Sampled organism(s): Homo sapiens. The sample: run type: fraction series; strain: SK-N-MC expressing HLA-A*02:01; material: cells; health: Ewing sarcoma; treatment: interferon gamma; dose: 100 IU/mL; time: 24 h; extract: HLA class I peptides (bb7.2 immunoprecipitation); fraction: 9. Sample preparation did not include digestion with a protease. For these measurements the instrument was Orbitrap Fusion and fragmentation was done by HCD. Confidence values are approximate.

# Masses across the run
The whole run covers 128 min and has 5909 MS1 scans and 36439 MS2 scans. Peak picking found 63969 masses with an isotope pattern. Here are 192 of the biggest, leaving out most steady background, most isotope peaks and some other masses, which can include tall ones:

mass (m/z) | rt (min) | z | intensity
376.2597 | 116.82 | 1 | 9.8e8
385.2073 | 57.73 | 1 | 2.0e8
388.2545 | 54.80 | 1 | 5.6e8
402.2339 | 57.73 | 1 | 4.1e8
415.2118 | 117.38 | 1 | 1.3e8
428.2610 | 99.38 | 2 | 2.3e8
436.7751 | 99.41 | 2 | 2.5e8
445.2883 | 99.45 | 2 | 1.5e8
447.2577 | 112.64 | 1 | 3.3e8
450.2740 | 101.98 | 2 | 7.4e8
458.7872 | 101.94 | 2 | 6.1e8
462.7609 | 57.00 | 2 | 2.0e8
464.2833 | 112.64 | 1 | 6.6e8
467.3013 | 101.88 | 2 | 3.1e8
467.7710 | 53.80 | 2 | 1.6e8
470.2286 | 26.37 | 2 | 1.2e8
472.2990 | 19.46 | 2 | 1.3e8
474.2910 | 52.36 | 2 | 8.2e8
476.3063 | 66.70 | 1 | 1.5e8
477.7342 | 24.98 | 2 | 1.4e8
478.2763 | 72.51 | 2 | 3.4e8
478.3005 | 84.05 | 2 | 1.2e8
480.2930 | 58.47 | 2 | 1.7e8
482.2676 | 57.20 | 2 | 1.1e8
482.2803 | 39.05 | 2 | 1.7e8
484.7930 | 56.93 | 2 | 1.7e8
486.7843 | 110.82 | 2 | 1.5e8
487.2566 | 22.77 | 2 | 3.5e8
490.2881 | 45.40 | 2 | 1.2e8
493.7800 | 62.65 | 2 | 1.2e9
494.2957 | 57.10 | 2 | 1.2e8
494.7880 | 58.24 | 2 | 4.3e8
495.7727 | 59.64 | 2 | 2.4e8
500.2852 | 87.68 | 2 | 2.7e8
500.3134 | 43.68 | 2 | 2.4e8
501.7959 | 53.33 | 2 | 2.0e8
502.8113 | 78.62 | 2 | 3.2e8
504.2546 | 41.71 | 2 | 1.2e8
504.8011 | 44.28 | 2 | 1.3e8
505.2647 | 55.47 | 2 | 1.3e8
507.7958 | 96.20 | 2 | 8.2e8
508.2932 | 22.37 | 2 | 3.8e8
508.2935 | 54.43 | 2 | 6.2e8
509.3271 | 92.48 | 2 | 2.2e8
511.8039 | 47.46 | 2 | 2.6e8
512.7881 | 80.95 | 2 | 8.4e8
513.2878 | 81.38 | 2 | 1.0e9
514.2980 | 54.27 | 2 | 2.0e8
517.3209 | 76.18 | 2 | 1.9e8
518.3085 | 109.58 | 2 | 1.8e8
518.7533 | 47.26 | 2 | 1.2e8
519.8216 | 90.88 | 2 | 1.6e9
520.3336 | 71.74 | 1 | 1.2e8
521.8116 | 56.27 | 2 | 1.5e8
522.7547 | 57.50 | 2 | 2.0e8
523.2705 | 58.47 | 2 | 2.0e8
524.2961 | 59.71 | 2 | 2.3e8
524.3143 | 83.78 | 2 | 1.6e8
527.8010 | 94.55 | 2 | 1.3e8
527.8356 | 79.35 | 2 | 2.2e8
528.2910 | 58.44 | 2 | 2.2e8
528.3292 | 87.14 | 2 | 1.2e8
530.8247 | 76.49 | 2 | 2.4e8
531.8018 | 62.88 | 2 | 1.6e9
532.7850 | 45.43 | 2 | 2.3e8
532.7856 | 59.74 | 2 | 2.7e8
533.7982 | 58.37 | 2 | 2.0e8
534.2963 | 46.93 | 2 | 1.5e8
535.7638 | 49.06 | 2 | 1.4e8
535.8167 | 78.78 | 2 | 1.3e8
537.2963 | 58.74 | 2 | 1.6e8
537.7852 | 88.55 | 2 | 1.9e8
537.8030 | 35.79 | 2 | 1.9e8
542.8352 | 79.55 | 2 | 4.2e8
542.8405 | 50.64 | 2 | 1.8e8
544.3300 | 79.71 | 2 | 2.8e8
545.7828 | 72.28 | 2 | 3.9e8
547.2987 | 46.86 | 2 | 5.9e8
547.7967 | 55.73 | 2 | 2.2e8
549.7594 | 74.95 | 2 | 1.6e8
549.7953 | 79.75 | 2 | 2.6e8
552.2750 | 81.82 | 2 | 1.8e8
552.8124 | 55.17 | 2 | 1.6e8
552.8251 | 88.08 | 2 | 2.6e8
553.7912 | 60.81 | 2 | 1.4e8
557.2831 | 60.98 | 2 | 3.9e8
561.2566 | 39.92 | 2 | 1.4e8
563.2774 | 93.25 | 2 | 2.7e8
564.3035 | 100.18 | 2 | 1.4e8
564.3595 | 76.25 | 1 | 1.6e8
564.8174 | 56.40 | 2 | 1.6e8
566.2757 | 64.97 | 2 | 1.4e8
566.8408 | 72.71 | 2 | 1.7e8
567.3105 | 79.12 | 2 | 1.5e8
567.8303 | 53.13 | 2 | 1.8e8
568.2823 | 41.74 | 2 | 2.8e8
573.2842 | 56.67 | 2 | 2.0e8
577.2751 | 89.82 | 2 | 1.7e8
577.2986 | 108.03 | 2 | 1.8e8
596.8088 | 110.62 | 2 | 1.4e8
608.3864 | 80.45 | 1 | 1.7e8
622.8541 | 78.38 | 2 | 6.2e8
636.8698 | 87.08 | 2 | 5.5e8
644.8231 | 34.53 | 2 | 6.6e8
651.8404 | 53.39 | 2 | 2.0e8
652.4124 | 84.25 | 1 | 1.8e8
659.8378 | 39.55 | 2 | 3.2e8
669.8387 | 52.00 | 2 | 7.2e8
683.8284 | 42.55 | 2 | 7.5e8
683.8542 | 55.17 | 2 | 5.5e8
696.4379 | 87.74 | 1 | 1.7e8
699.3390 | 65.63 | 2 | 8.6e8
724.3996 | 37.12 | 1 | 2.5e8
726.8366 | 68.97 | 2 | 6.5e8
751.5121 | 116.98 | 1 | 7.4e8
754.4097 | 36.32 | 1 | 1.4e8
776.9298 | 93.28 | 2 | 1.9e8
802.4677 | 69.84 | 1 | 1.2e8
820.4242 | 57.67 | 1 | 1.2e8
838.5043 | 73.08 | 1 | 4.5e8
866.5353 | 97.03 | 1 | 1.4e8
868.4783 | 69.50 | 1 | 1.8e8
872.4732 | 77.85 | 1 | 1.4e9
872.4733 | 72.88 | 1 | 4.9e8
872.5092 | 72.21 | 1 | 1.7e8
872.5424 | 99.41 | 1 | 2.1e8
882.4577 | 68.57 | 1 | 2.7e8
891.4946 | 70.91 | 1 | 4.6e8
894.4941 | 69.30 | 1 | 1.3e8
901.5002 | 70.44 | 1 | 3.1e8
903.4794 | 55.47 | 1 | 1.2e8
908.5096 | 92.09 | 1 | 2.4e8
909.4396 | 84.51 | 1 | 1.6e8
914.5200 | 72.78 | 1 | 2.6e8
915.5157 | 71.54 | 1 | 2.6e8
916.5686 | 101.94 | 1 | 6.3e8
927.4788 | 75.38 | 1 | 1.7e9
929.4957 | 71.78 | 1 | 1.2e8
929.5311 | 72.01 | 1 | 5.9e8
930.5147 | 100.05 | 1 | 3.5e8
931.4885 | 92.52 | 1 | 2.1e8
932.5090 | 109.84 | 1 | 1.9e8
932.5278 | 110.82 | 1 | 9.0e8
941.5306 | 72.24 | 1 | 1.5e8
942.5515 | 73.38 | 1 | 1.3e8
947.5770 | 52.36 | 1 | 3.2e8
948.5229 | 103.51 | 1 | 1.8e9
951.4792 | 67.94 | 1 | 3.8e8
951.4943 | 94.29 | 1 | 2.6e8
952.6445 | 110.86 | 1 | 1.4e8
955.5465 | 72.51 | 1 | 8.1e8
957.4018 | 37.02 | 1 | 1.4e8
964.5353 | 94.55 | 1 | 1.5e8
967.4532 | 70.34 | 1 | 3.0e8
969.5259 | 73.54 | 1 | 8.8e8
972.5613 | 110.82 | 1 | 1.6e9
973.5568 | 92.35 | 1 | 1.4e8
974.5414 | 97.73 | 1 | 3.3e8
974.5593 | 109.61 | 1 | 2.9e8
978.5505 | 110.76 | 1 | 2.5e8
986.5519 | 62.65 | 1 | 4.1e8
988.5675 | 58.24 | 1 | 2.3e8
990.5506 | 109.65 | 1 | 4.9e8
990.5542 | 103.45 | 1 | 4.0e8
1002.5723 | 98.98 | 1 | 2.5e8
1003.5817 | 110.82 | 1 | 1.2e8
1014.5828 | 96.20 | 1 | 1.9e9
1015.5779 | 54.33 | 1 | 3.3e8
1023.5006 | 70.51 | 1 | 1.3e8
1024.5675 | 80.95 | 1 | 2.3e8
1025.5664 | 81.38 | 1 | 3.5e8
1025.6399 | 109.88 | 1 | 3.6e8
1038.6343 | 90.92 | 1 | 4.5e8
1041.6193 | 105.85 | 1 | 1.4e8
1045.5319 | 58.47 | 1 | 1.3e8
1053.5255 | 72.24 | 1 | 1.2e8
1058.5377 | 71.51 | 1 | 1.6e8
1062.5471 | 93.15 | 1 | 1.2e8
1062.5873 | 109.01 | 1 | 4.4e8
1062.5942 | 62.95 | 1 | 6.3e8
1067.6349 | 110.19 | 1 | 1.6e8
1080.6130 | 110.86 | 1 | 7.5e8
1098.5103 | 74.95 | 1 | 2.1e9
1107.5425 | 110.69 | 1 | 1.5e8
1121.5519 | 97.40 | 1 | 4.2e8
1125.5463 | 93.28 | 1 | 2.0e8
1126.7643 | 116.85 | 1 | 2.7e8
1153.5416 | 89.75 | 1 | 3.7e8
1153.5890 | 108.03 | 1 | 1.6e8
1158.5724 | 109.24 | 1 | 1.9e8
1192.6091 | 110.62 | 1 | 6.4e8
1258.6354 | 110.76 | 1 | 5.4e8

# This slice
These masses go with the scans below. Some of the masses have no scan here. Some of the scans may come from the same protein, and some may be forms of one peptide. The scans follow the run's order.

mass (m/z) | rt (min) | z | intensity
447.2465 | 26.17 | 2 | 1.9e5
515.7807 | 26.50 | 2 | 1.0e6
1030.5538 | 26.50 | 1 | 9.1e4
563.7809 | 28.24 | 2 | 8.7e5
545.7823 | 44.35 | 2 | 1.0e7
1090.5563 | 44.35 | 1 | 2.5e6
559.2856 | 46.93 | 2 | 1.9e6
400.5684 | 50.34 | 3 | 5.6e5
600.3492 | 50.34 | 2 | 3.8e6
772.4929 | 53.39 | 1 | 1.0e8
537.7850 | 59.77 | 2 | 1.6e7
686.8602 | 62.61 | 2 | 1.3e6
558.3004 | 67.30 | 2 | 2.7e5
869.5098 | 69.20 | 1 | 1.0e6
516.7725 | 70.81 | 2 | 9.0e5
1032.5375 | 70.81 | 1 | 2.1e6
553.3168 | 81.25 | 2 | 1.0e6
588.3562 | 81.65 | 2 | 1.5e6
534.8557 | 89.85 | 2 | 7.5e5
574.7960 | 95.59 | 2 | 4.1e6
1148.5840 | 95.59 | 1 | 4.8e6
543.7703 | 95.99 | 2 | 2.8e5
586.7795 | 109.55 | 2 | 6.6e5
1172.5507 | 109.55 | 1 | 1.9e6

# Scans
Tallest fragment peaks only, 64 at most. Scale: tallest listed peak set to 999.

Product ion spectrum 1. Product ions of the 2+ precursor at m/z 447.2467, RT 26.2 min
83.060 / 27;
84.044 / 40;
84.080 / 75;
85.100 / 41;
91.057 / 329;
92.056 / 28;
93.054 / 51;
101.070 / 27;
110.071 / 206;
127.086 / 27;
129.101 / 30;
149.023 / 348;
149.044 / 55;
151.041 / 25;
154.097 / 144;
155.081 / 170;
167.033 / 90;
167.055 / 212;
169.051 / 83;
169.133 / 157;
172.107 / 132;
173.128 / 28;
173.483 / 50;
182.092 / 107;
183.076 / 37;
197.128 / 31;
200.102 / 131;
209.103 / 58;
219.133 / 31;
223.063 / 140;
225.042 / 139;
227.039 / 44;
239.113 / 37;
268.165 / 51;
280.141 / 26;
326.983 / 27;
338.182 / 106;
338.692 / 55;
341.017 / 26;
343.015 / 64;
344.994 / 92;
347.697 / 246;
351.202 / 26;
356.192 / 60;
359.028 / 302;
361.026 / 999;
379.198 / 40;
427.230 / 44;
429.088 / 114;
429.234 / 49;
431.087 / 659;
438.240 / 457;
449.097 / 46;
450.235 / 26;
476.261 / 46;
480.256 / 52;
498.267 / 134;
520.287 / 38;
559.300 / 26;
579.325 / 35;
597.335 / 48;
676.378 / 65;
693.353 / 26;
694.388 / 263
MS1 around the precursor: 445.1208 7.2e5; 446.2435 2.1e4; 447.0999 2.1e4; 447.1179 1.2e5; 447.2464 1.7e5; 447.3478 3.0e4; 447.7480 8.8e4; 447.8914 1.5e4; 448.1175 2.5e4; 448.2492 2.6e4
ID: QAPVAAHTV [near certain]
Source protein: Zinc finger RNA-binding protein (ZFR, Q96KR1)
Assignments:
438.240 → prec-H2O++
694.388 → y7
347.697 → y7++
110.071 → imm(H)
498.267 → y5
172.107 → a2
200.102 → b2
182.092 → b2-H2O
338.182 → b7++
676.378 → y7-H2O
356.192 → y3
338.692 → y7-H2O++
480.256 → y5-H2O
268.165 → APV internal
597.335 → y6
476.261 → PVAAH internal
427.230 → y4
84.044 → imm(Q-NH3)
379.198 → b4-NH3
520.287 → b6-H2O
183.076 → b2-NH3
579.325 → y6-H2O
219.133 → y2
101.070 → a1
450.235 → b5-NH3
280.141 → AAH internal

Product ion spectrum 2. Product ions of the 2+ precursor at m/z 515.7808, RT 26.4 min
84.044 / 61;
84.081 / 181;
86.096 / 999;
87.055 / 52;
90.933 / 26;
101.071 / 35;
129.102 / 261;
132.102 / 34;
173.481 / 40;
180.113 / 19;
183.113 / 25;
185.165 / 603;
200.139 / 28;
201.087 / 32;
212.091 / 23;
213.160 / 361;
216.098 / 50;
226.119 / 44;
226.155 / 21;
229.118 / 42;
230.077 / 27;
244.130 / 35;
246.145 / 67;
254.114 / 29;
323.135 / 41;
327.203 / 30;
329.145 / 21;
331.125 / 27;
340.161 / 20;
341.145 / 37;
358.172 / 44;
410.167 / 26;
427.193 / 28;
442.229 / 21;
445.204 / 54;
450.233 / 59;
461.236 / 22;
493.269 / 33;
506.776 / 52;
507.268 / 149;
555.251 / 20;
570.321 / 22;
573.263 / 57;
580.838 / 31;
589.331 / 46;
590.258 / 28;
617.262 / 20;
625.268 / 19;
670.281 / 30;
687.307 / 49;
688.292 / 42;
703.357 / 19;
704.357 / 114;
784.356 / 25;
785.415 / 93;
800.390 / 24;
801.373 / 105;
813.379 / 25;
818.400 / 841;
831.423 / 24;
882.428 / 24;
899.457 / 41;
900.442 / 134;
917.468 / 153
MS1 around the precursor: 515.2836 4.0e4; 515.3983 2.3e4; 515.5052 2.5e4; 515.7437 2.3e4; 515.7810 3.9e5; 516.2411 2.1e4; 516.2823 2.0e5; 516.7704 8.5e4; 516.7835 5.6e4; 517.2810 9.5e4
ID: IVNDKSQNL [near certain]
Source protein: 26S proteasome regulatory subunit 8 (PSMC5, P62195)
Assignments:
86.096 → imm(L/I)
818.400 → y7
185.165 → a2
213.160 → b2
84.081 → imm(K-NH3)
917.468 → y8
507.268 → prec-NH3++
900.442 → y8-NH3
704.357 → y6
801.373 → y7-NH3
785.415 → b7
246.145 → y2
84.044 → imm(Q-NH3)
450.233 → b8++
445.204 → NDKS internal
506.776 → prec-H2O++
87.055 → imm(N)
216.098 → SQ internal
589.331 → y5
358.172 → NDK internal
229.118 → y2-NH3
899.457 → b8
244.130 → DK internal
101.071 → imm(Q)
132.102 → y1
327.203 → b3
230.077 → ND internal
800.390 → y7-H2O
882.428 → b8-NH3
570.321 → b5
461.236 → y4
329.145 → VND internal
442.229 → b4

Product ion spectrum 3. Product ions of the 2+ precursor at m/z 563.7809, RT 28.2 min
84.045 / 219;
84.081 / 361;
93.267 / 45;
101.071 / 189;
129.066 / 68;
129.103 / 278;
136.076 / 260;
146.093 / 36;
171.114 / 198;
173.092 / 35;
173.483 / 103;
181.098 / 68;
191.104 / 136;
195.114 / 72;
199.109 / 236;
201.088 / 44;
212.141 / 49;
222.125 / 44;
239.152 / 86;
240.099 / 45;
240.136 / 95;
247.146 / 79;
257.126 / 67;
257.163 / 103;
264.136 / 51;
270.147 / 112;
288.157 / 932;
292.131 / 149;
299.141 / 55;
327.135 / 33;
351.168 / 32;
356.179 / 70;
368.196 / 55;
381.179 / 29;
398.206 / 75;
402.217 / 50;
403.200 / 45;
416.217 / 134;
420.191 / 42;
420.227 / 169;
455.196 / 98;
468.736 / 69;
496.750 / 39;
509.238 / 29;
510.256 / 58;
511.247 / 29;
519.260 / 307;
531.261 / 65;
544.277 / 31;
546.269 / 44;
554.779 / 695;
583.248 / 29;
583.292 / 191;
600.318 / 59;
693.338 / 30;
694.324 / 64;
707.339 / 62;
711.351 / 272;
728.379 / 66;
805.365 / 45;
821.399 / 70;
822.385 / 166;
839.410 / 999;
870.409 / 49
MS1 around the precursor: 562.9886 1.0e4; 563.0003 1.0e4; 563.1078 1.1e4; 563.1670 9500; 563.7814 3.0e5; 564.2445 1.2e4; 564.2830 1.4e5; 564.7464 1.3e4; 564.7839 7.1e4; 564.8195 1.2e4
ID: KQYYQQPTA [near certain]
Source protein: Zinc finger RNA-binding protein (ZFR, Q96KR1)
Assignments:
839.410 → b6
288.157 → y3
554.779 → prec-H2O++
84.081 → imm(K-NH3)
519.260 → b8++
711.351 → b5
136.076 → imm(Y)
199.109 → PT internal
84.045 → imm(Q-NH3)
171.114 → PT-CO internal
583.292 → b4
101.071 → imm(Q)
420.227 → b3
822.385 → b6-NH3
292.131 → QY internal
191.104 → y2
416.217 → y4
270.147 → y3-H2O
257.163 → b2
455.196 → QYY internal
240.136 → b2-NH3
239.152 → b2-H2O
398.206 → y4-H2O
821.399 → b6-H2O
356.179 → b5++
468.736 → b7++
181.098 → PT-H2O internal
257.126 → QQ internal
694.324 → b5-NH3
707.339 → y6
510.256 → b8-H2O++
299.141 → YY-CO internal
264.136 → QY-CO internal
402.217 → b3-H2O
870.409 → y7
403.200 → b3-NH3
420.191 → YQQ internal
173.092 → y2-H2O
327.135 → YY internal
544.277 → y5
693.338 → b5-H2O

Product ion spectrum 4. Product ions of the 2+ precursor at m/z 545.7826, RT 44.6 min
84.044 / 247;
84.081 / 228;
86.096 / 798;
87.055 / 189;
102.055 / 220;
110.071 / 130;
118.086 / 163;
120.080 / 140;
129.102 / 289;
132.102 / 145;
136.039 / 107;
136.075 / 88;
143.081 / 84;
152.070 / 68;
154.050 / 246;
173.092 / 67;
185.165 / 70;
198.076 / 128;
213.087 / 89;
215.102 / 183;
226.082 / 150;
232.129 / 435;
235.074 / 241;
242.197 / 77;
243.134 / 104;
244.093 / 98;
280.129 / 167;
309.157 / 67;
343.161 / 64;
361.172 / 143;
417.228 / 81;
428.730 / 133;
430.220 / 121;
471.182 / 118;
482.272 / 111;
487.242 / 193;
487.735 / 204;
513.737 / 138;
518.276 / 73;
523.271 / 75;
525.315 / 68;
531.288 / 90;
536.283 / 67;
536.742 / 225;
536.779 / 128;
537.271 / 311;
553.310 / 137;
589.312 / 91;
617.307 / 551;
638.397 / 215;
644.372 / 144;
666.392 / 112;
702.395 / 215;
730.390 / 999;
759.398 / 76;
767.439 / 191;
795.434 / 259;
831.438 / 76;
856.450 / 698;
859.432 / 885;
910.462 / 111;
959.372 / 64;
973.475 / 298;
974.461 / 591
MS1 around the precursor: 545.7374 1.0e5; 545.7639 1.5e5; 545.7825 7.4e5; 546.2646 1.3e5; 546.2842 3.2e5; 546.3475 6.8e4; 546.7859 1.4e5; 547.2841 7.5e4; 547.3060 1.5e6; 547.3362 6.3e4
ID: RIM[Oxidation]EAIENV [near certain]
Source protein: Pseudouridylate synthase PUS7L (PUS7L, Q9H0K6)
Assignments:
730.390 → b6
859.432 → b7
86.096 → imm(L/I)
617.307 → b5
232.129 → y2
537.271 → prec-NH3++
973.475 → b8
795.434 → b7-CH4SO
84.044 → imm(E-H2O)
102.055 → imm(E)
702.395 → a6
487.242 → b8++
87.055 → imm(N)
215.102 → y2-NH3
118.086 → y1
226.082 → EN-H2O internal
361.172 → y3
553.310 → b5-CH4SO
536.779 → prec-H2O++
430.220 → b7++
666.392 → b6-CH4SO
482.272 → b4-CH4SO
243.134 → IE internal
244.093 → EN internal
589.312 → a5
417.228 → b3
242.197 → a2
831.438 → a7
309.157 → b5++
343.161 → y3-H2O

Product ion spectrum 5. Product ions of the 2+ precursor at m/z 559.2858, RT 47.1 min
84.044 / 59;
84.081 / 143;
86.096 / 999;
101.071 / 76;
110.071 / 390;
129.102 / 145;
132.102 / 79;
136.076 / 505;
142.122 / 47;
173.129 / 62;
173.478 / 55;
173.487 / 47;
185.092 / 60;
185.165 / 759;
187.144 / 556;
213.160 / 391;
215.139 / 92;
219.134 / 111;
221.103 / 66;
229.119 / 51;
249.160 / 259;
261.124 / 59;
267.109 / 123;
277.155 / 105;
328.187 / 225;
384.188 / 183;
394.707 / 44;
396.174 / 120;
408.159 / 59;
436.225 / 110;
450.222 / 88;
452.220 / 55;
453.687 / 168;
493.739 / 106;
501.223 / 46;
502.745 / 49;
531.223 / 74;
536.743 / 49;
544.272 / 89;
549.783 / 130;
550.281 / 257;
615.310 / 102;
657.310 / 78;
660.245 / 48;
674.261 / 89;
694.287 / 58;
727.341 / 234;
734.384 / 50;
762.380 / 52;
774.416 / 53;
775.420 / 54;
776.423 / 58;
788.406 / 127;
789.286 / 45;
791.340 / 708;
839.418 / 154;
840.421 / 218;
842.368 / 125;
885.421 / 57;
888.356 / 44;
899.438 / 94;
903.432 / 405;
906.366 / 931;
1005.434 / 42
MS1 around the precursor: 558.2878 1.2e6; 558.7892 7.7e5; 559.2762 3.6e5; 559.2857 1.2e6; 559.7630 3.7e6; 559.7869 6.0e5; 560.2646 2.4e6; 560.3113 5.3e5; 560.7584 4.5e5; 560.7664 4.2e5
ID: TLDERFHSL [near certain]
Source protein: Centrosome-associated protein ALMS1 (ALMS1, Q8TCU4)
Assignments:
86.096 → imm(L/I)
187.144 → a2
903.432 → y7
110.071 → imm(H)
550.281 → prec-H2O++
788.406 → y6
219.134 → y2
493.739 → b8++
615.310 → b5
899.438 → b7
215.139 → b2
450.222 → b7++
132.102 → y1
84.044 → imm(E-H2O)
885.421 → y7-H2O
452.220 → y7++
762.380 → b6
734.384 → a6
394.707 → y6++

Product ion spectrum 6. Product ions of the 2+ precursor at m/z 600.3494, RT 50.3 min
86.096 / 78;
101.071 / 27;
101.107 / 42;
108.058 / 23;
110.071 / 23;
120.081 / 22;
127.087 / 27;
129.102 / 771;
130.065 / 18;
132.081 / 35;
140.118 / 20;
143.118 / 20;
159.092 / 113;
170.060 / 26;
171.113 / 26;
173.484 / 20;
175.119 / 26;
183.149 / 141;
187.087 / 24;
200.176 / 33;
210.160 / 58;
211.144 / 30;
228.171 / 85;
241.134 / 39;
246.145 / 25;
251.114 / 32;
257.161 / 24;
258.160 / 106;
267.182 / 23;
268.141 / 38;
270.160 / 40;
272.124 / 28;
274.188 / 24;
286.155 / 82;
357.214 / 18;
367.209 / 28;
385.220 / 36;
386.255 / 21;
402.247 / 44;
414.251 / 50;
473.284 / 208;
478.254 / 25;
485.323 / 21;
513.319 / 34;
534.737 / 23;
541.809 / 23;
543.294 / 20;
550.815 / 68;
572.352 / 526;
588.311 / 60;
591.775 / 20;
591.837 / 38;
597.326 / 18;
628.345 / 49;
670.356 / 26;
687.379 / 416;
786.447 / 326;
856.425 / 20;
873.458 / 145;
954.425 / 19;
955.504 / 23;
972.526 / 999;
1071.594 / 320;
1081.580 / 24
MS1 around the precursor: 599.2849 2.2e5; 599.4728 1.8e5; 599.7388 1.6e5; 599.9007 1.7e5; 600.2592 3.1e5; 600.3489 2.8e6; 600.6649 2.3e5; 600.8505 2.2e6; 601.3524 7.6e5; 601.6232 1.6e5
ID: KVWVDGIQRV [near certain]
Source protein: Ras association domain-containing protein 7 (RASSF7, Q02833)
Assignments:
972.526 → y8
572.352 → y5
687.379 → y6
786.447 → y7
1071.594 → y9
159.092 → imm(W)
258.160 → VW-CO internal
228.171 → b2
286.155 → VW internal
86.096 → imm(L/I)
210.160 → b2-H2O
414.251 → b3
628.345 → b5
402.247 → y3
101.107 → a1
591.837 → prec-NH3++
385.220 → y3-NH3
513.319 → b4
200.176 → a2
211.144 → b2-NH3
272.124 → VDG internal
101.071 → imm(Q)
171.113 → GI internal
670.356 → y6-NH3
478.254 → y8-NH3++
257.161 → y2-NH3
274.188 → y2
955.504 → y8-NH3
541.809 → b9++
485.323 → a4
386.255 → a3
143.118 → GI-CO internal

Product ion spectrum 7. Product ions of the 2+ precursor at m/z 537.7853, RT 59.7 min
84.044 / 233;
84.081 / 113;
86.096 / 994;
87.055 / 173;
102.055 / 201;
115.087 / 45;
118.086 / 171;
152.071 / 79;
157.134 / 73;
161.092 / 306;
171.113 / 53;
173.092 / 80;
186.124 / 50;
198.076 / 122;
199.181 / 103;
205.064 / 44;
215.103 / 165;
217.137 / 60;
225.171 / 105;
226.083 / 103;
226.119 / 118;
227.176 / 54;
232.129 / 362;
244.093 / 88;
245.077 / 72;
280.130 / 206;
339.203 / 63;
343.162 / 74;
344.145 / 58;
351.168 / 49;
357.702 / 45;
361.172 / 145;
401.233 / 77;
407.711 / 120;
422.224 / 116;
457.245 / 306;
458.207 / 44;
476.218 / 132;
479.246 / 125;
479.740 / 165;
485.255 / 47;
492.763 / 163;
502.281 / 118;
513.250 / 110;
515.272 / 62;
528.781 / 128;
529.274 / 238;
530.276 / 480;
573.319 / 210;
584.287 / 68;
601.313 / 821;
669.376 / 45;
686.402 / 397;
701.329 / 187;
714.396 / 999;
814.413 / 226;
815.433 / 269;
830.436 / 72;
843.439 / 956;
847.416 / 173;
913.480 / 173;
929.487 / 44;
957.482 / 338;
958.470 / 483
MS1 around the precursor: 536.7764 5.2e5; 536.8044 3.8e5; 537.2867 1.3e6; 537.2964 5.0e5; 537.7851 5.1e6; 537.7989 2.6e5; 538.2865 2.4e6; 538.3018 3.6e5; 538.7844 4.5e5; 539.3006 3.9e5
Compared with scan 4, this peptide measures about 15.99 Da lighter. The peaks in common include scan 4's y1, y2 and y3. Shifted by that mass, divided by the ion's charge: that scan's b3 to 401.233, b5 to 601.313, b6 to 714.396, b7 to 843.439, b7++ to 422.224.
ID: RIMEAIENV [near certain]
Source protein: Pseudouridylate synthase PUS7L (PUS7L, Q9H0K6)
Assignments:
714.396 → b6
86.096 → imm(L/I)
843.439 → b7
601.313 → b5
530.276 → b4
686.402 → a6
232.129 → y2
957.482 → b8
529.274 → prec-NH3++
84.044 → imm(E-H2O)
573.319 → a5
102.055 → imm(E)
87.055 → imm(N)
118.086 → y1
215.103 → y2-NH3
361.172 → y3
528.781 → prec-H2O++
479.246 → b8++
502.281 → a4
422.224 → b7++
513.250 → b4-NH3
226.083 → EN-H2O internal
244.093 → EN internal
401.233 → b3
343.162 → y3-H2O
584.287 → b5-NH3
344.145 → y3-NH3
357.702 → b6++
929.487 → a8

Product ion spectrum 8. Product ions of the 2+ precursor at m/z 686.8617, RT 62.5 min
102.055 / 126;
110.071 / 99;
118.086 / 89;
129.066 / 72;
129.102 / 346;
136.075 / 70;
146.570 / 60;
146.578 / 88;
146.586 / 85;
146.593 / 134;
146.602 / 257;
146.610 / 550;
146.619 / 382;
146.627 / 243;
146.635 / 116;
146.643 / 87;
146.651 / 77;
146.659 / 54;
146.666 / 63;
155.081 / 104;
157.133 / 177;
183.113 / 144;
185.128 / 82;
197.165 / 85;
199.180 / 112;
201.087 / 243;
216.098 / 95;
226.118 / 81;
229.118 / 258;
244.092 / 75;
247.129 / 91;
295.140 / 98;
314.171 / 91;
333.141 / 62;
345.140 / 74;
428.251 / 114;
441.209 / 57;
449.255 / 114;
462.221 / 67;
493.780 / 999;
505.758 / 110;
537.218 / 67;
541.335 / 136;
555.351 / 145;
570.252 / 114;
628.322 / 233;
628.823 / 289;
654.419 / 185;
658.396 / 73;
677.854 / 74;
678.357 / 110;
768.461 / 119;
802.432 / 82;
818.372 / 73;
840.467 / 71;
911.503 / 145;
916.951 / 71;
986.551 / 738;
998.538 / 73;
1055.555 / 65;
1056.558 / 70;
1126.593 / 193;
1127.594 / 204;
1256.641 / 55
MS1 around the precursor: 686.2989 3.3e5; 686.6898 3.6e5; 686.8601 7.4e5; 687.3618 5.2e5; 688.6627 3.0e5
ID: KIAELMPGASGAEV [near certain]
Source protein: 26S proteasome regulatory subunit 8 (PSMC5, P62195)
Assignments:
628.823 → b13++ 13C
229.118 → y2-H2O
628.322 → b13++
1127.594 → b12 13C
1126.593 → b12
911.503 → b9
555.351 → b5
102.055 → imm(E)
678.357 → prec-H2O++ 13C
247.129 → y2
118.086 → y1
677.854 → prec-H2O++
818.372 → y9
998.538 → b10
840.467 → b8
1056.558 → b11 13C
462.221 → y5
1055.555 → b11

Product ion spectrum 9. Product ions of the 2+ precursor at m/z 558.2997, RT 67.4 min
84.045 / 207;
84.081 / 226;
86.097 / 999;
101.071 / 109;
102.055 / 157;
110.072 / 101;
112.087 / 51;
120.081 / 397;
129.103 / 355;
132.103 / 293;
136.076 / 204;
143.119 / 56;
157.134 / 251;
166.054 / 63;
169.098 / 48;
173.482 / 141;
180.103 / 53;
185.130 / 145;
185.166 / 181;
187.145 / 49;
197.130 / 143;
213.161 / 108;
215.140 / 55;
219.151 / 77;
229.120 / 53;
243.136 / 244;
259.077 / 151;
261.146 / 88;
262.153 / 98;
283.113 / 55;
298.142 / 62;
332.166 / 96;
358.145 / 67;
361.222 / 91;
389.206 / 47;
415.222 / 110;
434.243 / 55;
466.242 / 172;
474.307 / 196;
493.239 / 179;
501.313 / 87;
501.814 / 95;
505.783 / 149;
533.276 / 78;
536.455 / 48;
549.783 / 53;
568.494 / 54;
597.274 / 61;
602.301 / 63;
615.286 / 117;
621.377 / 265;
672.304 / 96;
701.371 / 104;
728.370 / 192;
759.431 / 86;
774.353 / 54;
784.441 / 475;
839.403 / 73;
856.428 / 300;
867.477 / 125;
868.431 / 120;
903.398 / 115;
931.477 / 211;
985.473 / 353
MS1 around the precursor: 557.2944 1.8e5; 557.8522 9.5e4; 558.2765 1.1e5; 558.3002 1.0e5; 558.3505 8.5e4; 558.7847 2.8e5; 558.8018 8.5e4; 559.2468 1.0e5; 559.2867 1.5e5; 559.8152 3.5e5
ID: ALM[Oxidation]YFIVRS [near certain]
Source protein: Protein YIF1A (YIF1A, O95070)
Assignments:
86.097 → imm(L/I)
784.441 → y6
120.081 → imm(F)
621.377 → y5
157.134 → a2
931.477 → y7
136.076 → imm(Y)
474.307 → y4
466.242 → y7++
505.783 → b8++
185.130 → b2
867.477 → y7-CH4SO
262.153 → y2
332.166 → b3
361.222 → y3
434.243 → y7-CH4SO++
112.087 → imm(R-NH3)

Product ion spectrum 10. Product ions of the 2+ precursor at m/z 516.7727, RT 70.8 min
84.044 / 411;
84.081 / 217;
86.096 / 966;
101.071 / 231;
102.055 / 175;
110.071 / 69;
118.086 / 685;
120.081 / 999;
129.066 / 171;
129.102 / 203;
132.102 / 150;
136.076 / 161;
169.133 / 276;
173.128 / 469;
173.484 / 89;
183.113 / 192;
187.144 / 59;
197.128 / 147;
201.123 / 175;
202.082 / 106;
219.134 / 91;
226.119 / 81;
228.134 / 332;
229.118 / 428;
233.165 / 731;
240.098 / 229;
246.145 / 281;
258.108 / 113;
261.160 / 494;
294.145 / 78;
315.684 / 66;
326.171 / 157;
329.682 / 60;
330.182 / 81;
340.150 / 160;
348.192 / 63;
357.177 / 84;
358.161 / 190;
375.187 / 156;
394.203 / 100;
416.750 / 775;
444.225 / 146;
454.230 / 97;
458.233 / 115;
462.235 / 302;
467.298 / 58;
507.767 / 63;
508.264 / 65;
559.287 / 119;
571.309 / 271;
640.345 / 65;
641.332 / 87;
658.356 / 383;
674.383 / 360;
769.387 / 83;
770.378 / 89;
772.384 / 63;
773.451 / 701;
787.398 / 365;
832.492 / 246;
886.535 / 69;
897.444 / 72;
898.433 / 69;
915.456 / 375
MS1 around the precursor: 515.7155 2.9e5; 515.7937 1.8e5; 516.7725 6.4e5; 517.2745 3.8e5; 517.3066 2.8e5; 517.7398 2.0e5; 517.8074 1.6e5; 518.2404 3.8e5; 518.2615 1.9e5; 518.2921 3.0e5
ID: FLSNPVEQV [near certain]
Source protein: Serine/threonine-protein kinase Nek9 (NEK9, Q8TD19)
Assignments:
120.081 → imm(F)
86.096 → imm(L/I)
233.165 → a2
118.086 → y1
261.160 → b2
173.128 → LS-CO internal
229.118 → y2-NH3
84.044 → imm(E-H2O)
658.356 → b6
915.456 → b8
787.398 → b7
228.134 → y2-H2O
462.235 → b4
246.145 → y2
169.133 → PV-CO internal
571.309 → y5
101.071 → imm(Q)
240.098 → EQ-H2O internal
183.113 → LS-H2O internal
358.161 → y3-NH3
102.055 → imm(E)
201.123 → LS internal
326.171 → PVE internal
375.187 → y3
197.128 → PV internal
444.225 → b4-H2O
559.287 → b5
258.108 → EQ internal
202.082 → SN internal
454.230 → PVEQ internal
770.378 → b7-NH3
641.332 → b6-NH3
357.177 → y3-H2O
769.387 → b7-H2O
330.182 → b3-H2O
897.444 → b8-H2O
898.433 → b8-NH3
508.264 → prec-NH3++
640.345 → b6-H2O
348.192 → b3
507.767 → prec-H2O++
772.384 → y7

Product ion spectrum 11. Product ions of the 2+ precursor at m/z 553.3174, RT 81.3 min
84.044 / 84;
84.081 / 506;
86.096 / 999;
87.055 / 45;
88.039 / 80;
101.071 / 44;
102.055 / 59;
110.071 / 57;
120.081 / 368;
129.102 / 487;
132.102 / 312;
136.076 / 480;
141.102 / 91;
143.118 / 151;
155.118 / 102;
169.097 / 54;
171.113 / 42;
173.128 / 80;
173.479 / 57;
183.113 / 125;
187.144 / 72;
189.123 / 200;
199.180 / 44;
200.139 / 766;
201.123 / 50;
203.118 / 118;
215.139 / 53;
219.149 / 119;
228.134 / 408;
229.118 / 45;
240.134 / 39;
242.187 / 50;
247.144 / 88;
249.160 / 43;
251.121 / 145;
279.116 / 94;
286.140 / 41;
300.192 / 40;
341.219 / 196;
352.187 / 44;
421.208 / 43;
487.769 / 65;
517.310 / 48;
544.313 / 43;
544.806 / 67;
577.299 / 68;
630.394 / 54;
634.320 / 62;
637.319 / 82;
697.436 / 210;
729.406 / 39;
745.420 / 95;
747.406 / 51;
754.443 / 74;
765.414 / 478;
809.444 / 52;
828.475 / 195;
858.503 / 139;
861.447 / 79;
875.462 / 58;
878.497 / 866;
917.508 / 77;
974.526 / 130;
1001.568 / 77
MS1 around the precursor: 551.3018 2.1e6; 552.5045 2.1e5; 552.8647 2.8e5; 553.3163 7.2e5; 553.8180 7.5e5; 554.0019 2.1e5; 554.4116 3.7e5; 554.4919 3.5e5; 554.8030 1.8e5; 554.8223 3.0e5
ID: NLIKLGDYGL [near certain]
Source protein: Serine/threonine-protein kinase Nek9 (NEK9, Q8TD19)
Assignments:
86.096 → imm(L/I)
878.497 → y8
200.139 → a2
84.081 → imm(K-NH3)
136.076 → imm(Y)
765.414 → y7
228.134 → b2
132.102 → y1
189.123 → y2
341.219 → b3
974.526 → b9
637.319 → y6
88.039 → imm(D)
917.508 → b8
754.443 → b7
544.806 → prec-NH3++
487.769 → b9++
747.406 → y7-H2O
242.187 → IK internal
87.055 → a1
352.187 → y3
544.313 → prec-H2O++
171.113 → y2-H2O
286.140 → LGD internal
Likely co-fragmented peptide: FVIDLQTRL (2+), giving b2 247.144, y4 517.310, y5 630.394, y6 745.420, y7 858.503

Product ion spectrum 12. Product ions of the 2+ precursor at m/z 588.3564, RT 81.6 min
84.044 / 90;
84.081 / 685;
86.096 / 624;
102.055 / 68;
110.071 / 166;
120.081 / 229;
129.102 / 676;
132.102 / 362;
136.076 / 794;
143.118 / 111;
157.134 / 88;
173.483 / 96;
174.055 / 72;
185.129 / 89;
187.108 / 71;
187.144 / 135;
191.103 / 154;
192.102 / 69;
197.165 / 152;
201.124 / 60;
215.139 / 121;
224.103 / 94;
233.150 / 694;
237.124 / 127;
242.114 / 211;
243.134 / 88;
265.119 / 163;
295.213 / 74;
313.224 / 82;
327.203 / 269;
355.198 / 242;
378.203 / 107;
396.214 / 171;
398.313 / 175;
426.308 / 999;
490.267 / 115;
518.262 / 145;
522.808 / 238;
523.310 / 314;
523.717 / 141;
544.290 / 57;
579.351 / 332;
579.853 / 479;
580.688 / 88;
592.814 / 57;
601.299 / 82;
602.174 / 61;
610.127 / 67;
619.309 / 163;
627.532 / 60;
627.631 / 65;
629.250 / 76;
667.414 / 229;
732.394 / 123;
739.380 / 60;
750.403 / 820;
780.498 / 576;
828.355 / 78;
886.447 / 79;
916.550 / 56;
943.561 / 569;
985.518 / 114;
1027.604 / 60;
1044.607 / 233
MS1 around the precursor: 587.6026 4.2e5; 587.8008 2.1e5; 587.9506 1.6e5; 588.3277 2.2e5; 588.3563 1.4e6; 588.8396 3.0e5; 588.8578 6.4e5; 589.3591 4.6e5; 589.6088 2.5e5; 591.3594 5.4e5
ID: KLAIPSGIYTL [near certain]
Source protein: UDP-N-acetylglucosamine transporter (SLC35A3, Q9Y2D2)
Assignments:
426.308 → b4
750.403 → y7
136.076 → imm(Y)
233.150 → y2
84.081 → imm(K-NH3)
86.096 → imm(L/I)
780.498 → b8
943.561 → b9
132.102 → y1
579.351 → prec-H2O++
355.198 → IPSG internal
522.808 → b10++
1044.607 → b10
667.414 → b7
242.114 → PSG internal
398.313 → a4
396.214 → y3
265.119 → YT internal
619.309 → PSGIYT internal
518.262 → PSGIY internal
237.124 → YT-CO internal
732.394 → y7-H2O
215.139 → y2-H2O
378.203 → y3-H2O
224.103 → PSG-H2O internal
185.129 → LA internal
157.134 → LA-CO internal
313.224 → b3
295.213 → b3-H2O

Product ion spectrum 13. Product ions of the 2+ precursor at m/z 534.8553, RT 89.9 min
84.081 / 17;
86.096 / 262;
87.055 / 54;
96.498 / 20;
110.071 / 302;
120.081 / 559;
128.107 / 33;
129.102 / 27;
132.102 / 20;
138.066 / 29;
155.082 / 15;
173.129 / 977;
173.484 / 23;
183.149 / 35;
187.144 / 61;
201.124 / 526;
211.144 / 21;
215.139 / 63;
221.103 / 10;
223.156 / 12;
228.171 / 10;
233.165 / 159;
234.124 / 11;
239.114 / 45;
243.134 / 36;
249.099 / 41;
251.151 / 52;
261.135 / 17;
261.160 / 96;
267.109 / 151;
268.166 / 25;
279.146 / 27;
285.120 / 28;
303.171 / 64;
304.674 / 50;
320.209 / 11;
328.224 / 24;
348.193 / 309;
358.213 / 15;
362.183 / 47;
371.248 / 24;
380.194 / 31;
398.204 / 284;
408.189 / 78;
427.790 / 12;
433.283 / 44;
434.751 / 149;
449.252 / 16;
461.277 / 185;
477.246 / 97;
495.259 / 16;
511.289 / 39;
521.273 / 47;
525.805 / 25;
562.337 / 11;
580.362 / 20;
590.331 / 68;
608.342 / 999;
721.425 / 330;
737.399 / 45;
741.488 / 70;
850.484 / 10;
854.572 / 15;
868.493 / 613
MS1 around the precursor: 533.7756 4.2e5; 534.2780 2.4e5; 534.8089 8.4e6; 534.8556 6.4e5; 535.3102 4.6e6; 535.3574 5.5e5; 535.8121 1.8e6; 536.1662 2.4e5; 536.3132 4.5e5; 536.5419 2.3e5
ID: TLLPGLLKTI [toss-up]
Source protein: Phenylalanine--tRNA ligase beta subunit (FARSB, Q9NSD9), if the peptide is right
Assignments:
86.096 → imm(L/I)
741.488 → y7
215.139 → b2
187.144 → a2
371.248 → y7++
328.224 → b3
132.102 → y1
84.081 → imm(K-NH3)
854.572 → y8
427.790 → y8++

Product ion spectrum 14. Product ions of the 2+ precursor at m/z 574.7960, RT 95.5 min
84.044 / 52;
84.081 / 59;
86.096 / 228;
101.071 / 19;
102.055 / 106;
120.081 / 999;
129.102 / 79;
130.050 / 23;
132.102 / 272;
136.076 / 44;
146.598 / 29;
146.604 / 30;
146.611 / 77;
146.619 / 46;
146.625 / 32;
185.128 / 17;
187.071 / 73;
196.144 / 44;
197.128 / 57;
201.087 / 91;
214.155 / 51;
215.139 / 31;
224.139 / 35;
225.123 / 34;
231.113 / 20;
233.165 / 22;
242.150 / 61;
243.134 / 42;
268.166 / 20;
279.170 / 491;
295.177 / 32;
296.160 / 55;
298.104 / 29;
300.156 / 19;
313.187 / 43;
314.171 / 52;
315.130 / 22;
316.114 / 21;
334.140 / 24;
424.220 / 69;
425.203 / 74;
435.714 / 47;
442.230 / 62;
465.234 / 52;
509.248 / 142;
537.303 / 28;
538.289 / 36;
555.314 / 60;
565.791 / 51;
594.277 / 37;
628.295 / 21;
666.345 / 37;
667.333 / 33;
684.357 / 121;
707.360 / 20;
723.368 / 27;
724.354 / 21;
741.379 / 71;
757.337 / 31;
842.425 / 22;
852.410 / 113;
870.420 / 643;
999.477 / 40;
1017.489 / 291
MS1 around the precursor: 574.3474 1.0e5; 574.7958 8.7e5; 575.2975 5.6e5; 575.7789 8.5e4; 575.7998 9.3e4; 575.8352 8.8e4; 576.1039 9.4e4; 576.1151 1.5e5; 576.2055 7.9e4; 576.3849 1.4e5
ID: QLAELEGEFL [near certain]
Source protein: Homeobox protein Hox-C12 (HOXC12, P31275)
Assignments:
120.081 → imm(F)
870.420 → b8
279.170 → y2
1017.489 → b9
132.102 → y1
86.096 → imm(L/I)
684.357 → b6
852.410 → b8-H2O
102.055 → imm(E)
201.087 → AE internal
425.203 → b4-NH3
187.071 → EG internal
741.379 → b7
424.220 → b4-H2O
442.230 → b4
242.150 → b2
555.314 → b5
296.160 → b3-NH3
84.044 → imm(E-H2O)
465.234 → y4
314.171 → LAE internal
214.155 → a2
565.791 → prec-H2O++
313.187 → b3
243.134 → EL internal
999.477 → b9-H2O
666.345 → b6-H2O
594.277 → y5
538.289 → b5-NH3
224.139 → b2-H2O
225.123 → b2-NH3
667.333 → b6-NH3
295.177 → b3-H2O
215.139 → EL-CO internal
298.104 → EGE-H2O internal
537.303 → b5-H2O
723.368 → b7-H2O
334.140 → GEF internal
842.425 → a8
724.354 → b7-NH3
316.114 → EGE internal
707.360 → y6
300.156 → LEG internal
101.071 → a1
185.128 → LA internal

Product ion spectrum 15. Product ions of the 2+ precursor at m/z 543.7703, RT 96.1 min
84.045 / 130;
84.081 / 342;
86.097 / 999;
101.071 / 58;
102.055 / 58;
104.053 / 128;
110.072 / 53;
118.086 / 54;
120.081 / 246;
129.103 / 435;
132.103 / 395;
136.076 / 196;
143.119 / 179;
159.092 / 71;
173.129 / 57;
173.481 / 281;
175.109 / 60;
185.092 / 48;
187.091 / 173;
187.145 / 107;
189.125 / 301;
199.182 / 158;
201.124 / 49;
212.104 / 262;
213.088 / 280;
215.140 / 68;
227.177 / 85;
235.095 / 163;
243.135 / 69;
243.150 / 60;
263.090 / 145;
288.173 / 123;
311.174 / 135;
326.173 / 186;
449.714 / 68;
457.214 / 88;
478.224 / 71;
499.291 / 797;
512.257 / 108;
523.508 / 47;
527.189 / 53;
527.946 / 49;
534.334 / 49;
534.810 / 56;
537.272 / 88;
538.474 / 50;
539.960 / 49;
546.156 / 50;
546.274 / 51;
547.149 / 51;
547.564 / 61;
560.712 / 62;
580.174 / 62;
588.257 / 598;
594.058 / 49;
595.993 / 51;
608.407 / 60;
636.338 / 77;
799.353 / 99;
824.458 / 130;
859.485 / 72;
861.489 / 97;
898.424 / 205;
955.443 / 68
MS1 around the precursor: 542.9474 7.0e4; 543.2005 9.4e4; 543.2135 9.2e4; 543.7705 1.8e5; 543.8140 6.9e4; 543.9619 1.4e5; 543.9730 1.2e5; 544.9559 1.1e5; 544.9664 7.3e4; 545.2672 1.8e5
ID: MMPDLPNVGL [near certain]
Source protein: Elongator complex protein 3 (ELP3, Q9H9T3)
Assignments:
86.097 → imm(L/I)
499.291 → y5
588.257 → b5
132.103 → y1
189.125 → y2
213.088 → PD internal
212.104 → PN internal
898.424 → b8
326.173 → PDL internal
235.095 → a2
263.090 → b2
311.174 → PNV internal
824.458 → y8
104.053 → imm(M)
799.353 → b7
537.272 → PDLPN internal
457.214 → MPDL internal
636.338 → PDLPNV internal
955.443 → b9
185.092 → PD-CO internal

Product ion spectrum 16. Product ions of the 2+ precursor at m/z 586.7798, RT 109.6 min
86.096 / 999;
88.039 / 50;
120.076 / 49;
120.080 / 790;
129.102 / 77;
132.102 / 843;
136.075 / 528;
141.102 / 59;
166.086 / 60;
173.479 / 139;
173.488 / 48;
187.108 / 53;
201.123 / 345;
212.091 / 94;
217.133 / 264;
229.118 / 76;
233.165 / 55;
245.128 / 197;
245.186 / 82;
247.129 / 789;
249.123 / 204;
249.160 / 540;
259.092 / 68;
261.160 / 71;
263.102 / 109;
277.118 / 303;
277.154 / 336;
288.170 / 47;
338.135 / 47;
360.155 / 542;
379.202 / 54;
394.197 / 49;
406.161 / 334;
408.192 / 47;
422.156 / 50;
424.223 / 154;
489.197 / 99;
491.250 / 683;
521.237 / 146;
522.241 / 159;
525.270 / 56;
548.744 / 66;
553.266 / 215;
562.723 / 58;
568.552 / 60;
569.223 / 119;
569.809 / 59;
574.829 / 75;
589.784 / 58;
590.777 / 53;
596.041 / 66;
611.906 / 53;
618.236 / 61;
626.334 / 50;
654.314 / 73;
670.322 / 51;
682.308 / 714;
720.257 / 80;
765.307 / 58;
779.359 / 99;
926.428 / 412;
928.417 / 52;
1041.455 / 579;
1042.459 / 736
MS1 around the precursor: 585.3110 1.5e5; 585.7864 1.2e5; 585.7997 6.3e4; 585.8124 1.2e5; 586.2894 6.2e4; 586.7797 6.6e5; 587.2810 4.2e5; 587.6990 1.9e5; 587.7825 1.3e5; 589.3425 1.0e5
ID: YIFEEPFDI [near certain]
Source protein: ATP-dependent 6-phosphofructokinase, platelet type (PFKP, Q01813)
Assignments:
86.096 → imm(L/I)
132.102 → y1
120.080 → imm(F)
247.129 → y2
1042.459 → b8 13C
682.308 → b5
491.250 → y4
1041.455 → b8
360.155 → PFD internal
249.160 → a2
136.075 → imm(Y)
926.428 → b7
277.154 → b2
406.161 → FEE internal
277.118 → FE internal
217.133 → PF-CO internal
553.266 → b4
249.123 → FE-CO internal
245.128 → PF internal
424.223 → b3
263.102 → FD internal
779.359 → b6
489.197 → EPFD internal
229.118 → y2-H2O
654.314 → a5
261.160 → IF internal
259.092 → EE internal
525.270 → a4
233.165 → IF-CO internal
88.039 → imm(D)
394.197 → y3

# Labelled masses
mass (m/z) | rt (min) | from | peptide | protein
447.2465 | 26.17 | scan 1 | QAPVAAHTV | ZFR
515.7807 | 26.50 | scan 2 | IVNDKSQNL | PSMC5
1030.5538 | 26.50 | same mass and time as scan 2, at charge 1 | IVNDKSQNL | PSMC5
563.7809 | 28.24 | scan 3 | KQYYQQPTA | ZFR
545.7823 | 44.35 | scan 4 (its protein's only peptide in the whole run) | RIM[Oxidation]EAIENV | PUS7L (rests on one peptide)
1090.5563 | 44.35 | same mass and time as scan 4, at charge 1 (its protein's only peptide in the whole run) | RIM[Oxidation]EAIENV | PUS7L (rests on one peptide)
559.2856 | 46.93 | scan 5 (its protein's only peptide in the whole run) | TLDERFHSL | ALMS1 (rests on one peptide)
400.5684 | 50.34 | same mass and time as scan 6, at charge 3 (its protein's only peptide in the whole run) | KVWVDGIQRV | RASSF7 (rests on one peptide)
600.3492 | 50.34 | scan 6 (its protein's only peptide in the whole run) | KVWVDGIQRV | RASSF7 (rests on one peptide)
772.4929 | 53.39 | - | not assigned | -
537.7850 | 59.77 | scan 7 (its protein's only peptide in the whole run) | RIMEAIENV | PUS7L (rests on one peptide)
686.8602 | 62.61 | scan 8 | KIAELMPGASGAEV | PSMC5
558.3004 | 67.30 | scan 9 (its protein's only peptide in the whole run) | ALM[Oxidation]YFIVRS | YIF1A (rests on one peptide)
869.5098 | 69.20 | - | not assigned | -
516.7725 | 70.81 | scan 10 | FLSNPVEQV | NEK9
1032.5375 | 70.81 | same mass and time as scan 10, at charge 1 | FLSNPVEQV | NEK9
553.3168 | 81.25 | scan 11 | NLIKLGDYGL | NEK9
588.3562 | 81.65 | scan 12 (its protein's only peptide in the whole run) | KLAIPSGIYTL | SLC35A3 (rests on one peptide)
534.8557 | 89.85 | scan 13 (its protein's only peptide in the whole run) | TLLPGLLKTI (only a guess) | FARSB, if the peptide is right (rests on one peptide)
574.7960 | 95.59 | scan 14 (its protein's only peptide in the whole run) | QLAELEGEFL | HOXC12 (rests on one peptide)
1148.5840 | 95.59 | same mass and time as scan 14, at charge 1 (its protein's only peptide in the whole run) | QLAELEGEFL | HOXC12 (rests on one peptide)
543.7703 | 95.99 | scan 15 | MMPDLPNVGL | ELP3
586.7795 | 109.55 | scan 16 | YIFEEPFDI | PFKP
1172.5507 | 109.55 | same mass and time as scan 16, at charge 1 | YIFEEPFDI | PFKP

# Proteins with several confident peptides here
- Scans 1 and 3: 2 peptides of Zinc finger RNA-binding protein (ZFR, Q96KR1). These scans cover residues 68-76 and 158-166 of its 1074 residues.
- Scans 2 and 8: 2 peptides of 26S proteasome regulatory subunit 8 (PSMC5, P62195). These scans cover residues 34-42 and 346-359 of its 406 residues.
- Scans 10 and 11: 2 peptides of Serine/threonine-protein kinase Nek9 (NEK9, Q8TD19). These scans cover residues 188-197 and 477-485 of its 979 residues.